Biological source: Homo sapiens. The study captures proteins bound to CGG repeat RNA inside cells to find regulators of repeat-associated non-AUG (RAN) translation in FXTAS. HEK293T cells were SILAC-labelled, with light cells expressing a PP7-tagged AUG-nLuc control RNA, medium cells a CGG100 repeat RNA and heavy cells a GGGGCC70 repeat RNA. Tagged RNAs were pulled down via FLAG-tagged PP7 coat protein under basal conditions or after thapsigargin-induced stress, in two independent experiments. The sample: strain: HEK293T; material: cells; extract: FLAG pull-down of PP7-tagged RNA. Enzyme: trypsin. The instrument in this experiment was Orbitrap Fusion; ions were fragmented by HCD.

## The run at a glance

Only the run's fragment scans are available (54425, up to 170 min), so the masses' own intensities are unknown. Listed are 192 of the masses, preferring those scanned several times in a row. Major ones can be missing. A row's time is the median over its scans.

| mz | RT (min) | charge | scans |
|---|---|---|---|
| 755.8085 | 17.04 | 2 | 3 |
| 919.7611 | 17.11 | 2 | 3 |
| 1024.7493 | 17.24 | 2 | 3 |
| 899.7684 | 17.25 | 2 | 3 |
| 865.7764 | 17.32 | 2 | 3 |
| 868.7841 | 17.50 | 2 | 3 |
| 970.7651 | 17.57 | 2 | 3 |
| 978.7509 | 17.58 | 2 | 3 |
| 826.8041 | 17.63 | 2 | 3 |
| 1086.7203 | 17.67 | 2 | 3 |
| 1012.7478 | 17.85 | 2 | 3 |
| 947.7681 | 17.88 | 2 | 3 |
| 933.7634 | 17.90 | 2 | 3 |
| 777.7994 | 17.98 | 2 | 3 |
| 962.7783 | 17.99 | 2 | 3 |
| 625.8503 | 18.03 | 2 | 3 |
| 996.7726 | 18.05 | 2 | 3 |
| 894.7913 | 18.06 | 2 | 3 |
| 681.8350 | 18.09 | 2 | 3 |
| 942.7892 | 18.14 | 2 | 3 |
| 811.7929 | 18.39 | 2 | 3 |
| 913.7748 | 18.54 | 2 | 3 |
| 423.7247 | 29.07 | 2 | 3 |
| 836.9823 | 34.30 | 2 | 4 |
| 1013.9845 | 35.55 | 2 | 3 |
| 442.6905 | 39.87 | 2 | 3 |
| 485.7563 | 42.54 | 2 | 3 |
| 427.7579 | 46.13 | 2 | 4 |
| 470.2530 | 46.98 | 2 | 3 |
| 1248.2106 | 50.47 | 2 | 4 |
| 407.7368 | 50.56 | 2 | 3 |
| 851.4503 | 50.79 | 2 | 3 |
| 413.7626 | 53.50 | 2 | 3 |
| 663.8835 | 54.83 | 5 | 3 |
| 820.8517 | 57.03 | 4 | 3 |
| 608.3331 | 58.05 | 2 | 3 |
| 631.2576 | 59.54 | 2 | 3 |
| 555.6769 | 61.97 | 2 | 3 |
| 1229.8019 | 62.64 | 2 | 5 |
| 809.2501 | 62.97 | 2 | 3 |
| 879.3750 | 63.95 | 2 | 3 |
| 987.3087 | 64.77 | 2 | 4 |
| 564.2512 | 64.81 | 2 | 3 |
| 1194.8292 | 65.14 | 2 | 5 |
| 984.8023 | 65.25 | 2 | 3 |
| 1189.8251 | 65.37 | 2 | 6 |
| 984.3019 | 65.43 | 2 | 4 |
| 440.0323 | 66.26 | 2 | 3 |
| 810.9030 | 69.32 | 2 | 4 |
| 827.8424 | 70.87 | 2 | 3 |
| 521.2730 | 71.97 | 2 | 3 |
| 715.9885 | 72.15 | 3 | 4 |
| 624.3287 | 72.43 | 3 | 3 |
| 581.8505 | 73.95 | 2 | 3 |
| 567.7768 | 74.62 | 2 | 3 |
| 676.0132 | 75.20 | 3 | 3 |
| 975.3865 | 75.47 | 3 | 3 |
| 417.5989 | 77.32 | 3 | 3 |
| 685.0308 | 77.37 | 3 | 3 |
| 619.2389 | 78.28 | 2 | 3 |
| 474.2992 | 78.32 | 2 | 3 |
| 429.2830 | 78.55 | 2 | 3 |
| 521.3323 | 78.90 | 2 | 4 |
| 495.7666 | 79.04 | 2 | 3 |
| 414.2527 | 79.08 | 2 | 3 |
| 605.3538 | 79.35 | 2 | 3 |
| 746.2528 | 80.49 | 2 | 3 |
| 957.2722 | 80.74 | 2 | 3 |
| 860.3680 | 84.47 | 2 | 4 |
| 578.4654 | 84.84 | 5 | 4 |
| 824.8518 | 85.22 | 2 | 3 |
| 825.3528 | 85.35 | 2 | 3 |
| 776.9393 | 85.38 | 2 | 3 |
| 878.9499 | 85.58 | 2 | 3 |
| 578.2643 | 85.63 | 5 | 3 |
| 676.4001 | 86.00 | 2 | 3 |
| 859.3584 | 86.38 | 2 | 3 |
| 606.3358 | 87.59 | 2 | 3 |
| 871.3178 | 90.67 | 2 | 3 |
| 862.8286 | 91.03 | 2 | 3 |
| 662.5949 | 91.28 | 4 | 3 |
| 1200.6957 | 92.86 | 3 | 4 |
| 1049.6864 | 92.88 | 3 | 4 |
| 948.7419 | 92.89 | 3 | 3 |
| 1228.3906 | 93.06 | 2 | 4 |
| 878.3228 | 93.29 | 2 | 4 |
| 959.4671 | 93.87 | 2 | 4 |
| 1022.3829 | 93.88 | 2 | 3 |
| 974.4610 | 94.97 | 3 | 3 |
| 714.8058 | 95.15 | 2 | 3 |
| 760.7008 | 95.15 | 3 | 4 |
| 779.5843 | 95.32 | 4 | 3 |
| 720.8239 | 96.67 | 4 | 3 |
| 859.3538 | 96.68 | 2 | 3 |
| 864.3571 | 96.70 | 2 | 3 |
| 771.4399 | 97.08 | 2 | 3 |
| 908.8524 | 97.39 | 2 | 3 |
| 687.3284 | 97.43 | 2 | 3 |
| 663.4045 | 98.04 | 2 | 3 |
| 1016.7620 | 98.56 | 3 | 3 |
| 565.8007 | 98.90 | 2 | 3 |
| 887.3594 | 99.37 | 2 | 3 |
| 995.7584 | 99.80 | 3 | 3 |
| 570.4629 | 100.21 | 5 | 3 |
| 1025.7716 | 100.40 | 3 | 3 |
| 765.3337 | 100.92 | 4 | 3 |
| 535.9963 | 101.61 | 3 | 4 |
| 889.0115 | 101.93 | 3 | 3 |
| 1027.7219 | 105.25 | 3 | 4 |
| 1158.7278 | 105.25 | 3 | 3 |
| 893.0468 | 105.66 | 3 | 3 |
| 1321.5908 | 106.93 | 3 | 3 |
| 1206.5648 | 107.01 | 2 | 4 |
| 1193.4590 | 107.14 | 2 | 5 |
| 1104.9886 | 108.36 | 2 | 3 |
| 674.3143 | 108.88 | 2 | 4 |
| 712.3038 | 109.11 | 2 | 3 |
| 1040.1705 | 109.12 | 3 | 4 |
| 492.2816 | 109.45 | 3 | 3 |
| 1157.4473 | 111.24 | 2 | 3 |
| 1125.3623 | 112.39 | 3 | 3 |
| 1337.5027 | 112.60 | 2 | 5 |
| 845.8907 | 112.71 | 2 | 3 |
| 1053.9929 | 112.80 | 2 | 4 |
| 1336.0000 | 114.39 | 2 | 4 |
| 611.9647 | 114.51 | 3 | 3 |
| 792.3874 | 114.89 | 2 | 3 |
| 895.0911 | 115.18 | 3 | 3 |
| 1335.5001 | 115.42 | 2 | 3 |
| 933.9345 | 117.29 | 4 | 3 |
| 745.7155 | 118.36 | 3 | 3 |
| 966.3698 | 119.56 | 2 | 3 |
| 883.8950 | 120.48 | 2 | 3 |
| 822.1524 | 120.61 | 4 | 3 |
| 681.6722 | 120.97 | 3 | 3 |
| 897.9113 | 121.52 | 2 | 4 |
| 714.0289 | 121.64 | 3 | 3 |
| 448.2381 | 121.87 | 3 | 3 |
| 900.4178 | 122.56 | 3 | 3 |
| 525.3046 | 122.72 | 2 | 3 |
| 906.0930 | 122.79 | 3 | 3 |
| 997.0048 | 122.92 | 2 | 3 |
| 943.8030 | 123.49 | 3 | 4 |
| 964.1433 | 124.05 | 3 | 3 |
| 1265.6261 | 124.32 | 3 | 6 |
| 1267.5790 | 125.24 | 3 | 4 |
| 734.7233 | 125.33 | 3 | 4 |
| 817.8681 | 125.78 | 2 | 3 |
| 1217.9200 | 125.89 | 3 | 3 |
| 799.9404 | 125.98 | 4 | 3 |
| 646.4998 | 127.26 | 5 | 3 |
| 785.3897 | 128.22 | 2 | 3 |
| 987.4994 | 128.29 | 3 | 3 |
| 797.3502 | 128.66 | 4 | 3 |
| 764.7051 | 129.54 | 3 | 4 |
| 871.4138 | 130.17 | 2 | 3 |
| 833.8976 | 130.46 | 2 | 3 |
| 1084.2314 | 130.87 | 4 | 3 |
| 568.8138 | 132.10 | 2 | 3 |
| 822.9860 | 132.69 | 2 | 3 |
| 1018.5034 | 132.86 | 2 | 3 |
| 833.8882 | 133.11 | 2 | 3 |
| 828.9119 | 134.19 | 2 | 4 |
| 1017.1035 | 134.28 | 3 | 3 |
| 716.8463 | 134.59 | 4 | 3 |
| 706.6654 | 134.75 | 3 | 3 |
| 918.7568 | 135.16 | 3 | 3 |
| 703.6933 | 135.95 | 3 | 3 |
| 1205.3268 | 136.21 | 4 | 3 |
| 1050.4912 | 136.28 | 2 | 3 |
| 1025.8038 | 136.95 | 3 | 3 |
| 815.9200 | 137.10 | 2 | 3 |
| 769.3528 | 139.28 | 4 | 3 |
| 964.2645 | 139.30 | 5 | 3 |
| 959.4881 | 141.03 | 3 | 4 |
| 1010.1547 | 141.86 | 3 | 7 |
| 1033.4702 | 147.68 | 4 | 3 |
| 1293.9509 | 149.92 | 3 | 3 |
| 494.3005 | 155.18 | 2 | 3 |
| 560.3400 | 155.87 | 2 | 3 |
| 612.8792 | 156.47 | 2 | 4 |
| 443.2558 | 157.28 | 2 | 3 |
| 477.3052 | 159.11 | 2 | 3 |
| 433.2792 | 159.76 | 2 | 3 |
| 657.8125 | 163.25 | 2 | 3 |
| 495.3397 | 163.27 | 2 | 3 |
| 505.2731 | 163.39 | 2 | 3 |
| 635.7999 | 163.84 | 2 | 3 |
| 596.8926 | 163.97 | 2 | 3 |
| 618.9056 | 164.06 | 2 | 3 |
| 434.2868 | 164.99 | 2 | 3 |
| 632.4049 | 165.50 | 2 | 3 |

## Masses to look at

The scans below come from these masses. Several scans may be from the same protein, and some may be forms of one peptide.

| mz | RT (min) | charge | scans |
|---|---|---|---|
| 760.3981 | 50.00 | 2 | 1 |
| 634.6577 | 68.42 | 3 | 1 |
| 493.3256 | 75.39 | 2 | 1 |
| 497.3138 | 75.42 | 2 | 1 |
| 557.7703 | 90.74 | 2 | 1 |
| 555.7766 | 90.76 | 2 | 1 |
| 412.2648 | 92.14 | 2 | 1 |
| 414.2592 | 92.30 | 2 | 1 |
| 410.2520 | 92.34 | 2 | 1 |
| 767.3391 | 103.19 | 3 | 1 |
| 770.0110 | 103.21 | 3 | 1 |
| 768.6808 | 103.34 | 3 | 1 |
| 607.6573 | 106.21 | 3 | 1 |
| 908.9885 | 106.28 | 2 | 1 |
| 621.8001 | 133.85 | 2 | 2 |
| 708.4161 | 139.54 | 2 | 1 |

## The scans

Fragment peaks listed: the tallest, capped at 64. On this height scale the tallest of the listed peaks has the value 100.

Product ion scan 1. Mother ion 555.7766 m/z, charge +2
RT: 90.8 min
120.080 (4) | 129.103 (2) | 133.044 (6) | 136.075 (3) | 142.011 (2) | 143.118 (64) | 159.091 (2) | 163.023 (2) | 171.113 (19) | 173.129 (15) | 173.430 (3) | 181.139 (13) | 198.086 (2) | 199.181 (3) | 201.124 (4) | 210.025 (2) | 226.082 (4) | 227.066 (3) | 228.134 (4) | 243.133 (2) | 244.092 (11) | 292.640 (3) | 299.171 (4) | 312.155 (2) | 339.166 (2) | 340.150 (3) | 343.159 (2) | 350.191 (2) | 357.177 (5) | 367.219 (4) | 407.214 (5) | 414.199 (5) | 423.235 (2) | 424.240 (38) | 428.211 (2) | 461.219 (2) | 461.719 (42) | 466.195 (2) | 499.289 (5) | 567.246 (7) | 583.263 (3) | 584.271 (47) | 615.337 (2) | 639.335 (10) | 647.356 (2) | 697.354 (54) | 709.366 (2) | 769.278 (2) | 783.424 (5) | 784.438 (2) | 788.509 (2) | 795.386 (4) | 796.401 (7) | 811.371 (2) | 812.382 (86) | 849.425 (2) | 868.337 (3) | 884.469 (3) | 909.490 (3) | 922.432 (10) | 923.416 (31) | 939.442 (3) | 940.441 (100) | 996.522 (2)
Peak labels: {"immonium C(cam)": 133.04, "a2": 143.12, "immonium W": 159.09, "b2": 171.11, "y1": 181.14, "int VQ": 228.13, "int QD": 244.09, "y4++": 292.64, "b3": 299.17, "int VQD": 343.16, "y2-NH3": 350.19, "int QDL": 357.18, "y2": 367.22, "y3-NH3": 407.21, "b4": 414.20, "y3": 424.24, "y7-H2O++": 461.72, "y4-NH3": 567.25, "y4": 584.27, "y5": 697.35, "y6": 812.38, "y7-H2O": 922.43, "y7-NH3": 923.42, "y7": 940.44}
Leading candidate: AVQDLC(+57.02)GWR(+6.02) - confident, 99%

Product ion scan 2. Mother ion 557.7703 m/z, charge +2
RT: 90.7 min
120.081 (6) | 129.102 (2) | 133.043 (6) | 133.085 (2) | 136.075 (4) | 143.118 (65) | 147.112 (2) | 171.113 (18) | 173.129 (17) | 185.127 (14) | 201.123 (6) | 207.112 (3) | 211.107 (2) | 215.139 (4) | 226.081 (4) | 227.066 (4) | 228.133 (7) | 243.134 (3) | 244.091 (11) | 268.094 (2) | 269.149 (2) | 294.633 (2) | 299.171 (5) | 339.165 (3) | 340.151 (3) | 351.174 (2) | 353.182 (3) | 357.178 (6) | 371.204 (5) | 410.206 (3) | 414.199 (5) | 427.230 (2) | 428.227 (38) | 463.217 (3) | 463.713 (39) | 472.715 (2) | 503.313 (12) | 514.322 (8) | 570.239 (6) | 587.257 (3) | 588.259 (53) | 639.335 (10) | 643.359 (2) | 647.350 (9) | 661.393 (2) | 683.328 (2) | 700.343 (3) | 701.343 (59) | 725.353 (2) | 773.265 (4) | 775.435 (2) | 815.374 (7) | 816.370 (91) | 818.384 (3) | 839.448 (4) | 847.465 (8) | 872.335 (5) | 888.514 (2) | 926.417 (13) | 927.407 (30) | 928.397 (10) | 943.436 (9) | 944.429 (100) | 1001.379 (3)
Against scan 1, this peptide measures about 3.99 Da heavier. The peaks in common include that scan's b2, b3 and b4. Moved by the same mass, divided by the ion's charge: scan 1's y1 to 185.13, y2 to 371.20, y3 to 428.23, y4 to 588.26, y4++ to 294.63.
Peak labels: {"immonium C(cam)": 133.04, "a2": 143.12, "b2": 171.11, "y1": 185.13, "int VQ": 228.13, "int QD": 244.09, "y4++": 294.63, "b3": 299.17, "y5++": 351.17, "int QDL": 357.18, "y2": 371.20, "b4": 414.20, "y3": 428.23, "y7-H2O++": 463.71, "y7++": 472.72, "y4": 588.26, "y5": 701.34, "y6": 816.37, "y7-H2O": 926.42, "y7-NH3": 927.41, "y7": 944.43}
Leading candidate: AVQDLC(+57.02)GWR(+10.01) - confident, 99%

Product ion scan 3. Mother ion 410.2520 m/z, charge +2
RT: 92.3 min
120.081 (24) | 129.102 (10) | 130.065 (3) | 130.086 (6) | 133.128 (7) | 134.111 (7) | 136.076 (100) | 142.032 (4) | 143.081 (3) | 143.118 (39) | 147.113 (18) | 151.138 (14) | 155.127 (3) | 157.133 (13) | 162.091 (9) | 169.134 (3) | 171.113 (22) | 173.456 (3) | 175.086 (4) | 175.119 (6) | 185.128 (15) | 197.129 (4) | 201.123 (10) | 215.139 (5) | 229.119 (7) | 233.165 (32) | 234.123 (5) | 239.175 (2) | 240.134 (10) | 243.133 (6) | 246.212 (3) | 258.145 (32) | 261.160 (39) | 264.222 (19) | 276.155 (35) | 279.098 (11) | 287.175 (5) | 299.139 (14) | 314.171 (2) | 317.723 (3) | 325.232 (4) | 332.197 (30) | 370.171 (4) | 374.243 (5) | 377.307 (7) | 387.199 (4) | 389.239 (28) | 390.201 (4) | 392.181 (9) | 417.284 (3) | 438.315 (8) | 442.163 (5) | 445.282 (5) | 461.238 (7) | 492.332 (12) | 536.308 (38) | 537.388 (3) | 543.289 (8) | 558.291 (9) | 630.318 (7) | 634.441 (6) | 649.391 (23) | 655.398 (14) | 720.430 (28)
Peak labels: {"immonium F": 120.08, "y1-H2O": 129.10, "y1-NH3": 130.09, "a2": 143.12, "y1": 147.11, "b2": 171.11, "y2-H2O": 258.15, "y2": 276.16, "int AIF": 332.20, "int IFI": 374.24, "y3": 389.24, "int FIE": 390.20, "int AIFI": 445.28, "y4": 536.31, "y5": 649.39, "y6": 720.43}
Leading candidate: VAIFIEK - confident, 99%

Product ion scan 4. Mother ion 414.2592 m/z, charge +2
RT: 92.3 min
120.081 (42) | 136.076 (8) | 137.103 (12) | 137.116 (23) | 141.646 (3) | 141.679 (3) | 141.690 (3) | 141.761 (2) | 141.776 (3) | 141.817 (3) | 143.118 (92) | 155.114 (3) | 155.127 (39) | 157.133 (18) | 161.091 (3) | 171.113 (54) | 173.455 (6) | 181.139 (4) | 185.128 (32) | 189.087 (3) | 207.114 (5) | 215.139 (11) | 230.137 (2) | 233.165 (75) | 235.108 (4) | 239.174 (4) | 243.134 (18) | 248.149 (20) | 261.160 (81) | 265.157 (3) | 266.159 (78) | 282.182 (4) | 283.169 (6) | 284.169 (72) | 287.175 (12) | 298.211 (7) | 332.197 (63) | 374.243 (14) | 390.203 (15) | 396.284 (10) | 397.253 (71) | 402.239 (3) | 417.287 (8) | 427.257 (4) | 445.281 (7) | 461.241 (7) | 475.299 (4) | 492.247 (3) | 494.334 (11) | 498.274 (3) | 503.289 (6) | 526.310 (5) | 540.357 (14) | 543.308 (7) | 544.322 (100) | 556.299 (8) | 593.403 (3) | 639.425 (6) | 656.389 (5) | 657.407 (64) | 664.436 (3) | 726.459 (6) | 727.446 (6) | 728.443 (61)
Against scan 3, the neutral mass is about 8.01 Da heavier. Recurring here: scan 3's b2. Shifted by that mass: that scan's y1 to 155.13, y2 to 284.17, y3 to 397.25, y4 to 544.32, y5 to 657.41.
Peak labels: {"immonium F": 120.08, "y1-H2O": 137.12, "a2": 143.12, "y1": 155.13, "int AI-CO": 157.13, "b2": 171.11, "int AI": 185.13, "int IE-CO": 215.14, "int IF-CO": 233.17, "int IE": 243.13, "int IF": 261.16, "y2-H2O": 266.16, "y2": 284.17, "int AIF": 332.20, "int IFI": 374.24, "int FIE": 390.20, "y3": 397.25, "int AIFI": 445.28, "int IFIE": 503.29, "y4-H2O": 526.31, "y4": 544.32, "y5": 657.41, "y6": 728.44}
Leading candidate: VAIFIEK(+8.01) - confident, 99%

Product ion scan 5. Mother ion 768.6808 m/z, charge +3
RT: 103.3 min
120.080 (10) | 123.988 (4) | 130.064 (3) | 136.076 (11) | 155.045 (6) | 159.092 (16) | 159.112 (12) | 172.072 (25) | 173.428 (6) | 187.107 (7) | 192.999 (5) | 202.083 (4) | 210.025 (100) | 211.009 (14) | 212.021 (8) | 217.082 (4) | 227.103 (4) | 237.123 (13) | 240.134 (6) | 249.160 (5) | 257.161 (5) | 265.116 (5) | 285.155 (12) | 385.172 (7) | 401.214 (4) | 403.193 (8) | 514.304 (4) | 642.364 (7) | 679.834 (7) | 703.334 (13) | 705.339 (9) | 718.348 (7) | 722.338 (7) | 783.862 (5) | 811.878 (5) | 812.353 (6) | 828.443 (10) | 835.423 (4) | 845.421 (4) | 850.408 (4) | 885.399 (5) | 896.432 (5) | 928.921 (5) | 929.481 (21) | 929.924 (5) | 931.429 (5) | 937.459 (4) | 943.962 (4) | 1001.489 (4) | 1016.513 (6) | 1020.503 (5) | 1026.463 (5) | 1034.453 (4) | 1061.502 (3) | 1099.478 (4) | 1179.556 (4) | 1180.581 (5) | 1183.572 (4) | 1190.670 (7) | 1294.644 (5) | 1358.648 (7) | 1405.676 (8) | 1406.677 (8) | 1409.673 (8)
Peak labels: {"immonium F": 120.08, "immonium Y": 136.08, "b2-NH3": 155.05, "b2": 172.07, "a3": 257.16, "b3": 285.16, "y13++": 703.33, "y7": 718.35, "y16++": 885.40, "y17++": 928.92, "y10": 1016.51, "y11": 1179.56, "y13": 1405.68, "y13 isotope": 1406.68}
Leading candidate: GNLYSFGC(+57.02)PEYGQLGHNSDGK(+4.03) - fairly confident, 90%

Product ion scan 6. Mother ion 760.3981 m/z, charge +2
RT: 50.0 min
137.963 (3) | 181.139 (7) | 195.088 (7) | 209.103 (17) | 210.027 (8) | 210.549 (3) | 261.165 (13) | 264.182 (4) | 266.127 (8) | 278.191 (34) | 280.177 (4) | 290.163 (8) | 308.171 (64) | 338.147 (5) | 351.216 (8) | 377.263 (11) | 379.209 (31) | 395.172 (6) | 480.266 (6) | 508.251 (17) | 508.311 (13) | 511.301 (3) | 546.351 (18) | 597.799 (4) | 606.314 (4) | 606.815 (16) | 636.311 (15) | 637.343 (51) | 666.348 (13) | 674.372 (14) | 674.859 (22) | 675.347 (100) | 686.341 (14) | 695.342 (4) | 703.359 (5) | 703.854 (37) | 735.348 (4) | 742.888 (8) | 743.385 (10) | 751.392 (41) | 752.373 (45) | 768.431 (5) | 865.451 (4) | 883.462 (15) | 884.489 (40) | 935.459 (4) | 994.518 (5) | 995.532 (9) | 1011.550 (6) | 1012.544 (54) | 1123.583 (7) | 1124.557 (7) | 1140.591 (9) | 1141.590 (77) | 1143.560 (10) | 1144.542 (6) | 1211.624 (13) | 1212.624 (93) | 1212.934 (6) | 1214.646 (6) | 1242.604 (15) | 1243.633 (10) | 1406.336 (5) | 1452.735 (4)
Peak labels: {"y1": 181.14, "int GH": 195.09, "int HA": 209.10, "y2-NH3": 261.17, "int GHA": 266.13, "y2": 278.19, "a3": 280.18, "b3-H2O": 290.16, "b3": 308.17, "int HAE": 338.15, "a4": 351.22, "y3": 377.26, "b4": 379.21, "b5": 508.25, "y10++": 606.82, "b6": 636.31, "y5": 637.34, "y11-H2O++": 666.35, "y11++": 675.35, "y12-NH3++": 695.34, "y12++": 703.85, "y6-NH3": 735.35, "prec-H2O++": 751.39, "y6": 752.37, "b7": 768.43, "b8-H2O": 865.45, "b8": 883.46, "y7": 884.49, "y8-NH3": 995.53, "y8": 1012.54, "y9-H2O": 1123.58, "y9-NH3": 1124.56, "y9": 1141.59, "y10": 1212.62, "b11": 1242.60}
Leading candidate: LGHAEQK(+4.03)DEMVPR(+6.02) - confident, 99%

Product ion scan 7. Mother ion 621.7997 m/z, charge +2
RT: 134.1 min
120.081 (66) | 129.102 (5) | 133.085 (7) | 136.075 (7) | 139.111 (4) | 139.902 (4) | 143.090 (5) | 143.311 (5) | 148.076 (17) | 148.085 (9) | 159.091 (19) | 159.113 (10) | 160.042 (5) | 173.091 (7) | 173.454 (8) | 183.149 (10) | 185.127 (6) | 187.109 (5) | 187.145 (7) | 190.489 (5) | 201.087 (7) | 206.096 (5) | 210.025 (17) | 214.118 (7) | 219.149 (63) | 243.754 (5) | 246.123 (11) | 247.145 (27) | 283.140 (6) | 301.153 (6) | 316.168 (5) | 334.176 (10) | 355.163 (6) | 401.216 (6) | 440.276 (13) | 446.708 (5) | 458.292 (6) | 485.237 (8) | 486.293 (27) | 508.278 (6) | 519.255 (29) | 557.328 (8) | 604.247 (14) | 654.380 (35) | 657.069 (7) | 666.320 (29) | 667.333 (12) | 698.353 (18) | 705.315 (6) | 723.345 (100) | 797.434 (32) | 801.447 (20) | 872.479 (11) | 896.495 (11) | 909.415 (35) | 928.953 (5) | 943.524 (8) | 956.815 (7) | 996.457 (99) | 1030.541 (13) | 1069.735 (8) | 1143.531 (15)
Peak labels: {"immonium F": 120.08, "immonium Y": 136.08, "immonium W": 159.09, "y1": 185.13, "a2": 219.15, "b2": 247.15, "b3-H2O": 316.17, "b3": 334.18, "y5": 519.26, "y6": 666.32, "y7": 723.35, "y9": 996.46, "y10": 1143.53}
Leading candidate: VFSWGFGGYGR(+10.01) - confident, 99%

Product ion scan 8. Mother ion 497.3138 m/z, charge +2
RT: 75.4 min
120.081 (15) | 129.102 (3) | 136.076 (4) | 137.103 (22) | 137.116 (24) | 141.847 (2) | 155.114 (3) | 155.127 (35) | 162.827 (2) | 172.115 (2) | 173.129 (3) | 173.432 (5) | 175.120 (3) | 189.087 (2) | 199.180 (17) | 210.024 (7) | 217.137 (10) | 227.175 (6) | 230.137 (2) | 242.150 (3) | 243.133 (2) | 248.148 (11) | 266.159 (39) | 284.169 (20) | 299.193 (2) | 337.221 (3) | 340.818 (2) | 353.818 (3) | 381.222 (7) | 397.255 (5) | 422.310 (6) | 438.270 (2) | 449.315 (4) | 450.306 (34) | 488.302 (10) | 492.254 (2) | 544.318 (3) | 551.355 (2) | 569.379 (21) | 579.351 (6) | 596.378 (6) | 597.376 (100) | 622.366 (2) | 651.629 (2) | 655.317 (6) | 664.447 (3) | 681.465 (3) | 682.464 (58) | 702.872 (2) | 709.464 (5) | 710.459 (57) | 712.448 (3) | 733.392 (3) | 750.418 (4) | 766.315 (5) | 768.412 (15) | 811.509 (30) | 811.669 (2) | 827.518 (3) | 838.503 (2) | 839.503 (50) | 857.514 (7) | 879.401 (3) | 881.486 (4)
Relative to scan 4, the neutral mass is about 166.11 Da heavier. Shared peaks include that scan's y1, y2, y3 and y4. Moved by the same mass: that scan's b2 to 337.22 (b3 here).
Peak labels: {"immonium F": 120.08, "y1-H2O": 137.12, "y1": 155.13, "int IE": 243.13, "y2-H2O": 266.16, "y2": 284.17, "b5++": 299.19, "b3": 337.22, "y3": 397.26, "a4": 422.31, "b4": 450.31, "prec-H2O++": 488.30, "y4": 544.32, "a5": 569.38, "b5": 597.38, "a6": 682.46, "b6": 710.46, "a7": 811.51, "y7": 827.52, "b7": 839.50}
Leading candidate: R(+10.01)VAIFIEK(+8.01) - confident, 99%

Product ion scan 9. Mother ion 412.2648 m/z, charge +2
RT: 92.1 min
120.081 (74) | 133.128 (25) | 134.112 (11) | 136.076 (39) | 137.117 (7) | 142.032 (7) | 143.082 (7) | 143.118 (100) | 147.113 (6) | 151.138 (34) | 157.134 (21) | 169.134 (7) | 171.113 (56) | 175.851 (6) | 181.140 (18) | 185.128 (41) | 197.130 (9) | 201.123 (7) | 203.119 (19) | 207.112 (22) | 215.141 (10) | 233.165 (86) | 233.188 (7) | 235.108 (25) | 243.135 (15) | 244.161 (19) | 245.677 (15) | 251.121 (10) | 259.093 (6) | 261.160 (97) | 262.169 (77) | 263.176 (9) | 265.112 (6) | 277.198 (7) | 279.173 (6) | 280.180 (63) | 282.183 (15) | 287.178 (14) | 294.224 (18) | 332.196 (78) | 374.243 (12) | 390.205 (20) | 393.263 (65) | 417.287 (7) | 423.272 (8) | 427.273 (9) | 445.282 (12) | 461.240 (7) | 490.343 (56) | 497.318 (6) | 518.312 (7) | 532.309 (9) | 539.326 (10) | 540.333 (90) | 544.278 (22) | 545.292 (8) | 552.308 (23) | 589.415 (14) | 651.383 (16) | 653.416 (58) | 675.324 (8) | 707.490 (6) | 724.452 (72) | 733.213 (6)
Against scan 3, the neutral mass is about 4.03 Da heavier. Shared peaks include scan 3's b2. Moved by the same mass: that scan's y1 to 151.14, y2 to 280.18, y3 to 393.26, y4 to 540.33, y5 to 653.42.
Peak labels: {"immonium F": 120.08, "y1-H2O": 133.13, "y1-NH3": 134.11, "a2": 143.12, "y1": 151.14, "int AI-CO": 157.13, "b2": 171.11, "int AI": 185.13, "int IE-CO": 215.14, "int IF-CO": 233.17, "int IE": 243.14, "int IF": 261.16, "y2-H2O": 262.17, "y2": 280.18, "int AIF": 332.20, "int IFI": 374.24, "y3": 393.26, "int AIFI": 445.28, "y4": 540.33, "y5": 653.42, "y6": 724.45}
Leading candidate: VAIFIEK(+4.03) - confident, 99%

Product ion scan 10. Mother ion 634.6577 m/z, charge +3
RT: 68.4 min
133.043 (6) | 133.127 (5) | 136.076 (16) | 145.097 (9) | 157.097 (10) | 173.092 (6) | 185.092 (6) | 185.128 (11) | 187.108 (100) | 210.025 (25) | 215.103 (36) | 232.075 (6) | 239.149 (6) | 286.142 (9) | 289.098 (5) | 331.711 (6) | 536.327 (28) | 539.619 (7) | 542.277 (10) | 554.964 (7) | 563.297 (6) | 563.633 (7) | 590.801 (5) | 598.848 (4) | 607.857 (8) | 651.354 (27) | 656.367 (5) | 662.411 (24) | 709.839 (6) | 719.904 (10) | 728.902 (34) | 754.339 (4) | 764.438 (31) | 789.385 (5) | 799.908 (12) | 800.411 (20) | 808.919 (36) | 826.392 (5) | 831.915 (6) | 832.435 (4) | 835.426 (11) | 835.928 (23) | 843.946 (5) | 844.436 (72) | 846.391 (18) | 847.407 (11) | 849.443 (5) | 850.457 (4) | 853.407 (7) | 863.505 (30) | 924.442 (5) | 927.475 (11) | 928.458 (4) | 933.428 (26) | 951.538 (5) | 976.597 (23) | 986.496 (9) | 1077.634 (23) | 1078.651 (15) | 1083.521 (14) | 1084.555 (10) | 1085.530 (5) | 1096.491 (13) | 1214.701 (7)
Peak labels: {"immonium C(cam)": 133.04, "y1": 185.13, "a2": 187.11, "b2": 215.10, "int AC(+57.02)": 232.08, "b3": 286.14, "int AC(+57.02)G": 289.10, "y4": 536.33, "y14+++": 539.62, "y15+++": 563.30, "y15+++ isotope": 563.63, "y10-H2O++": 598.85, "y10++": 607.86, "y5": 651.35, "y11-NH3++": 656.37, "y13-H2O++": 719.90, "y13++": 728.90, "y6": 764.44, "y14-H2O++": 799.91, "y14-NH3++": 800.41, "y14++": 808.92, "y15-H2O++": 835.43, "y15-NH3++": 835.93, "y15++": 844.44, "y7": 863.51, "y8": 976.60, "y9": 1077.63, "y10": 1214.70}
Leading candidate: DVAC(+57.02)GANHTLVLDSQK(+8.01)R(+10.01) - confident, 99%

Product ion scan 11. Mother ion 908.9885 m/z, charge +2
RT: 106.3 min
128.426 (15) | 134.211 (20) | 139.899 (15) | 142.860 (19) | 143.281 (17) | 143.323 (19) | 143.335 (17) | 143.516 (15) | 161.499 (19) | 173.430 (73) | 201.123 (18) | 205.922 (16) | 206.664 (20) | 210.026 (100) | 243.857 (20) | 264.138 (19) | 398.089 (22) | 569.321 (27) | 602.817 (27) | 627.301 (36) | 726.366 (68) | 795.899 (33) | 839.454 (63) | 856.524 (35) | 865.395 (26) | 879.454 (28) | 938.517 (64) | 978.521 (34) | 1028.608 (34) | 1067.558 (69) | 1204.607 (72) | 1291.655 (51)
Peak labels: {"int LS": 201.12, "y11++": 602.82, "y6": 627.30, "y7": 726.37, "y15++": 795.90, "y8": 839.45, "b8": 879.45, "y9": 938.52, "b9": 978.52, "y10": 1067.56, "y11": 1204.61, "y12": 1291.66}
Leading candidate: LIEGLSHEVIVSAAC(+57.02)GR(+6.02) - confident, 99%

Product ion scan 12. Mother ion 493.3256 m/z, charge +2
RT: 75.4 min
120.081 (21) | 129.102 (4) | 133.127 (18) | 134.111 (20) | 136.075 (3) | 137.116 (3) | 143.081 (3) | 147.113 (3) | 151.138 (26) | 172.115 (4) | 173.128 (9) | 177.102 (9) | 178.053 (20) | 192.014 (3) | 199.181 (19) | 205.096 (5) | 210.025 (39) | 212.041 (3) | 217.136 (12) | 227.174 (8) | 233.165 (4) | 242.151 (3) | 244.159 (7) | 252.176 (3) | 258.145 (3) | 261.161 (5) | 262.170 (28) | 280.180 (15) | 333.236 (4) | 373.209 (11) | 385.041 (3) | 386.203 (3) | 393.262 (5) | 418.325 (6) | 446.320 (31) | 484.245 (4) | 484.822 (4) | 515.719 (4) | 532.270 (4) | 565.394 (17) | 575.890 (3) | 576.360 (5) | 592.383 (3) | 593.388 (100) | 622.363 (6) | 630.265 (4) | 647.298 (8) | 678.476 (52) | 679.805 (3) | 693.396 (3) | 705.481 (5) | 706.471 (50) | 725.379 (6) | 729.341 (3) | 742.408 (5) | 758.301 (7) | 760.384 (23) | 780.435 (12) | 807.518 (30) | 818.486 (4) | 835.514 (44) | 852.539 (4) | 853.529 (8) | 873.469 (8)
Compared with scan 9, this peptide measures about 162.12 Da heavier. Shared peaks include scan 9's y1, y2 and y3. Shifted by that mass: scan 9's b2 to 333.24 (b3 here).
Peak labels: {"immonium F": 120.08, "y1-H2O": 133.13, "y1-NH3": 134.11, "y1": 151.14, "int IF-CO": 233.17, "int IF": 261.16, "y2-H2O": 262.17, "y2": 280.18, "b3": 333.24, "y3": 393.26, "a4": 418.33, "b4": 446.32, "a5": 565.39, "b5-NH3": 576.36, "b5": 593.39, "a6": 678.48, "b6": 706.47, "a7": 807.52, "b7-NH3": 818.49, "b7": 835.51}
Leading candidate: R(+6.02)VAIFIEK(+4.03) - confident, 99%

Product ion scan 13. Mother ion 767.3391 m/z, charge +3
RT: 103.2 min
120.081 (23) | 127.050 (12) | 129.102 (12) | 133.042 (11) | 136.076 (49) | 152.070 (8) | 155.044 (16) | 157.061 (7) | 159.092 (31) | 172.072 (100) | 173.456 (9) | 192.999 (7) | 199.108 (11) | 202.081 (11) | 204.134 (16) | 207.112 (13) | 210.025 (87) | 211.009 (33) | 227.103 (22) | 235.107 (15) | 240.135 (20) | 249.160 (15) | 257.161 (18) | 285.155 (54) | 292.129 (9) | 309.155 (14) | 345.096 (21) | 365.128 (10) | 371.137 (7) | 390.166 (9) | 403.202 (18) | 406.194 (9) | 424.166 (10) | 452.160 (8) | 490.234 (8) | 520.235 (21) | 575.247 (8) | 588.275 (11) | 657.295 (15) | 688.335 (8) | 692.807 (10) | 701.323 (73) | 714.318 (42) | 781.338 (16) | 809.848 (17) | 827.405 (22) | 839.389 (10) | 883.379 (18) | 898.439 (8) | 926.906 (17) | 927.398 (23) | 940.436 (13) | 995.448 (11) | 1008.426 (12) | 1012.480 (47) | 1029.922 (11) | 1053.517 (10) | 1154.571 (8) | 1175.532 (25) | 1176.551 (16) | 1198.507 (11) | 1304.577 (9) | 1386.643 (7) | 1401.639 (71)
Relative to scan 5, this peptide measures about 4.03 Da lighter. Shared peaks include scan 5's b2 and b3. Shifted by that mass, divided by the ion's charge: that scan's y7 to 714.32, y10 to 1012.48, y11 to 1175.53, y13 to 1401.64, y13++ to 701.32.
Peak labels: {"immonium F": 120.08, "y1-H2O": 129.10, "immonium C(cam)": 133.04, "immonium Y": 136.08, "b2-NH3": 155.04, "b2": 172.07, "int PE-CO": 199.11, "int NS": 202.08, "y2": 204.13, "int SF-CO": 207.11, "int PE": 227.10, "int SF": 235.11, "a3": 257.16, "b3": 285.16, "int SFG": 292.13, "int FGC(+57.02)": 365.13, "int PEY": 390.17, "y4": 406.19, "int SFGC(+57.02)": 452.16, "y5": 520.24, "int PEYGQ": 575.25, "y11++": 588.28, "y6": 657.30, "y13-NH3++": 692.81, "y13++": 701.32, "y7": 714.32, "y14++": 781.34, "y15++": 809.85, "y8": 827.41, "y16++": 883.38, "y17++": 926.91, "y10-NH3": 995.45, "y18++": 1008.43, "y10": 1012.48, "y11": 1175.53, "y12": 1304.58, "y13": 1401.64}
Leading candidate: GNLYSFGC(+57.02)PEYGQLGHNSDGK - confident, 99%

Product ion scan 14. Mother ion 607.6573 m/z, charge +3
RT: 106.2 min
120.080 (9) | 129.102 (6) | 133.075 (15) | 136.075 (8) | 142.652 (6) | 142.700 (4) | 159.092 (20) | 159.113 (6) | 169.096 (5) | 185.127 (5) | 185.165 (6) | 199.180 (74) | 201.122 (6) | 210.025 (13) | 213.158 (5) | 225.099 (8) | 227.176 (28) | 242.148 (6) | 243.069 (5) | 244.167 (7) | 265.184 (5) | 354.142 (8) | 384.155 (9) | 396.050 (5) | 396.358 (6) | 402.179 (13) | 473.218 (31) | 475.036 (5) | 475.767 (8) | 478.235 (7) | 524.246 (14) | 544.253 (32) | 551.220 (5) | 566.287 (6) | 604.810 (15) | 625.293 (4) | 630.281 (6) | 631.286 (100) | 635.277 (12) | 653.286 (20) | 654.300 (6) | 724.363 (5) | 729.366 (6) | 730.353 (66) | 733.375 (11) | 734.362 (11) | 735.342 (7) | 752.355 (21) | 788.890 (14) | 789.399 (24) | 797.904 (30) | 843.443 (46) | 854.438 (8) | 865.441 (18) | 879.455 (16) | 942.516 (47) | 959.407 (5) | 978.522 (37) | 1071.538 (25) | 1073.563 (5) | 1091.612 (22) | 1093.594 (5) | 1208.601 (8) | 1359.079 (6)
Against scan 11, this peptide measures about 3.99 Da heavier. Recurring here: that scan's b8 and b9. Moved by the same mass: scan 11's y6 to 631.29, y7 to 730.35, y8 to 843.44, y9 to 942.52, y10 to 1071.54.
Peak labels: {"y1": 185.13, "int VI-CO": 185.17, "a2": 199.18, "int LS": 201.12, "int VI": 213.16, "int SH": 225.10, "b2": 227.18, "y2": 242.15, "int SHE": 354.14, "y3": 402.18, "y4": 473.22, "y5": 544.25, "y11++": 604.81, "y6": 631.29, "y14-H2O++": 724.36, "y7": 730.35, "y14++": 733.38, "y15-H2O++": 788.89, "y15-H2O++ isotope": 789.40, "y15++": 797.90, "y8": 843.44, "y16++": 854.44, "b8": 879.46, "y9": 942.52, "b9": 978.52, "y10": 1071.54, "b10": 1091.61, "y11": 1208.60}
Leading candidate: LIEGLSHEVIVSAAC(+57.02)GR(+10.01) - confident, 99%

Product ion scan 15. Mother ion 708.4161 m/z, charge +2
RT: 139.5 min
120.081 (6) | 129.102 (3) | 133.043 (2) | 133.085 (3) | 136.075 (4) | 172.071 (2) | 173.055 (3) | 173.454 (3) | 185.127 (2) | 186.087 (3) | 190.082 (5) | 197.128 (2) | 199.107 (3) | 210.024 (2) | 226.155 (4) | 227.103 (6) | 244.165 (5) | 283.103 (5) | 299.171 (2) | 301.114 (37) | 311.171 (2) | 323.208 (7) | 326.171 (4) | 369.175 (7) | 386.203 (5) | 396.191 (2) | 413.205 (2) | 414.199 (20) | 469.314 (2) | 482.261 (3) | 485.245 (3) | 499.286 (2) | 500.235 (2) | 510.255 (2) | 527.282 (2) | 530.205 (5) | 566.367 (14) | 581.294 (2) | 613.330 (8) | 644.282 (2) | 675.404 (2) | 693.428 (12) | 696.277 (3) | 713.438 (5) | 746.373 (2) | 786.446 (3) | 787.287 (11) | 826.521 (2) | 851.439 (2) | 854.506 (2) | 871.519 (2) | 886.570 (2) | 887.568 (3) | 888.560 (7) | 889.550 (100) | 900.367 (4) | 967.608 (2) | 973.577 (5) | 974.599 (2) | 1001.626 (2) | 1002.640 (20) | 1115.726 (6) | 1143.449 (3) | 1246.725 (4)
Peak labels: {"b2": 173.06, "y1": 185.13, "int GQ": 186.09, "int PV": 197.13, "b3-H2O": 283.10, "int GQI": 299.17, "b3": 301.11, "int VPN": 311.17, "a4": 386.20, "b4-H2O": 396.19, "b4": 414.20, "a5": 499.29, "b5-NH3": 510.26, "b5": 527.28, "y6": 693.43, "y8": 889.55, "y9": 1002.64, "y10": 1115.73}
Leading candidate: DGQILPVPNVVVR(+10.01) - confident, 99%

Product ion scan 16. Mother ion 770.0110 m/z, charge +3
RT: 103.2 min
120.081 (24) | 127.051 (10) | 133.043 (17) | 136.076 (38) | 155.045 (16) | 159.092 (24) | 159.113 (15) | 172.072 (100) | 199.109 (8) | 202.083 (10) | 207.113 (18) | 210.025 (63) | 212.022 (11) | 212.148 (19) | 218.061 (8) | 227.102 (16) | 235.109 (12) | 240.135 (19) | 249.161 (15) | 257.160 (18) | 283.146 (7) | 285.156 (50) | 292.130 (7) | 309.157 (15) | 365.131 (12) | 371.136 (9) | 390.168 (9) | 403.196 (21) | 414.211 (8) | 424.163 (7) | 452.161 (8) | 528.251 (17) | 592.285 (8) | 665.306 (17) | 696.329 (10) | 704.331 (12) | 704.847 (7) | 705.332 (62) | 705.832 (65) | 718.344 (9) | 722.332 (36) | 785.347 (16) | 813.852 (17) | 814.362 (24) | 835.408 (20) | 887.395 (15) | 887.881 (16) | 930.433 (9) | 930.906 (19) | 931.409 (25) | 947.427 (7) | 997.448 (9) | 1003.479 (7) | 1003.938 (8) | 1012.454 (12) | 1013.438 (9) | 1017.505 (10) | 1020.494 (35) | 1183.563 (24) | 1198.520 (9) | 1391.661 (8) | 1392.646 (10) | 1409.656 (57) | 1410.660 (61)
Compared with scan 13, this peptide measures about 8.02 Da heavier. Shared peaks include scan 13's b2 and b3. Moved by the same mass: that scan's y2 to 212.15, y4 to 414.21, y5 to 528.25, y6 to 665.31, y7 to 722.33.
Peak labels: {"immonium F": 120.08, "immonium C(cam)": 133.04, "immonium Y": 136.08, "b2-NH3": 155.05, "b2": 172.07, "int PE-CO": 199.11, "int NS": 202.08, "int SF-CO": 207.11, "y2": 212.15, "int GC(+57.02)": 218.06, "int PE": 227.10, "int SF": 235.11, "a3": 257.16, "b3": 285.16, "int SFG": 292.13, "int FGC(+57.02)": 365.13, "int PEY": 390.17, "y4": 414.21, "int SFGC(+57.02)": 452.16, "y5": 528.25, "y11++": 592.29, "y6": 665.31, "y13-H2O++": 696.33, "y7-H2O": 704.33, "y13++": 705.33, "y13++ isotope": 705.83, "y7": 722.33, "y14++": 785.35, "y15++": 813.85, "y8": 835.41, "y16++": 887.40, "y17++": 930.91, "y17++ isotope": 931.41, "y10-NH3": 1003.48, "y18-NH3++": 1003.94, "y18++": 1012.45, "y10": 1020.49, "y11": 1183.56, "y13-H2O": 1391.66, "y13-NH3": 1392.65, "y13": 1409.66, "y13 isotope": 1410.66}
Leading candidate: GNLYSFGC(+57.02)PEYGQLGHNSDGK(+8.01) - confident, 99%

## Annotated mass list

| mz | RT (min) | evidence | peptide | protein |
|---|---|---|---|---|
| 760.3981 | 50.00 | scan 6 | LGHAEQK(+4.03)DEMVPR(+6.02) | RCC2 |
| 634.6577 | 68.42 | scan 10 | DVAC(+57.02)GANHTLVLDSQK(+8.01)R(+10.01) | RCC2 |
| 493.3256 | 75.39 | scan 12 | R(+6.02)VAIFIEK(+4.03) | RCC2 |
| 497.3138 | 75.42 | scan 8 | R(+10.01)VAIFIEK(+8.01) | RCC2 |
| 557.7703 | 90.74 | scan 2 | AVQDLC(+57.02)GWR(+10.01) | RCC2 |
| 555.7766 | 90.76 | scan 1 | AVQDLC(+57.02)GWR(+6.02) | RCC2 |
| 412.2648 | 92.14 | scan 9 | VAIFIEK(+4.03) | RCC2 |
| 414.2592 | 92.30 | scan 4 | VAIFIEK(+8.01) | RCC2 |
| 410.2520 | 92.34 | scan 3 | VAIFIEK | RCC2 |
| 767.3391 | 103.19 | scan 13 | GNLYSFGC(+57.02)PEYGQLGHNSDGK | RCC2 |
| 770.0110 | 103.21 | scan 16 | GNLYSFGC(+57.02)PEYGQLGHNSDGK(+8.01) | RCC2 |
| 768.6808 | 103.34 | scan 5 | GNLYSFGC(+57.02)PEYGQLGHNSDGK(+4.03) | RCC2 |
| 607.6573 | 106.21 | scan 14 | LIEGLSHEVIVSAAC(+57.02)GR(+10.01) | RCC2 |
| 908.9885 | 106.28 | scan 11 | LIEGLSHEVIVSAAC(+57.02)GR(+6.02) | RCC2 |
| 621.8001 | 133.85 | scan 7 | VFSWGFGGYGR(+10.01) | RCC2 |
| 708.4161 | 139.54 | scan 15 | DGQILPVPNVVVR(+10.01) | RCC2 |

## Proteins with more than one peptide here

- Scans 1, 2, 3, 4, 5, 6, 7, 8, 9, 10, 11, 12, 13, 14, 15 and 16: 9 peptides of Protein RCC2 (RCC2, Q9P258). These scans cover residues 195-211, 273-293, 311-318, 321-374 and 423-431 of its 522 residues.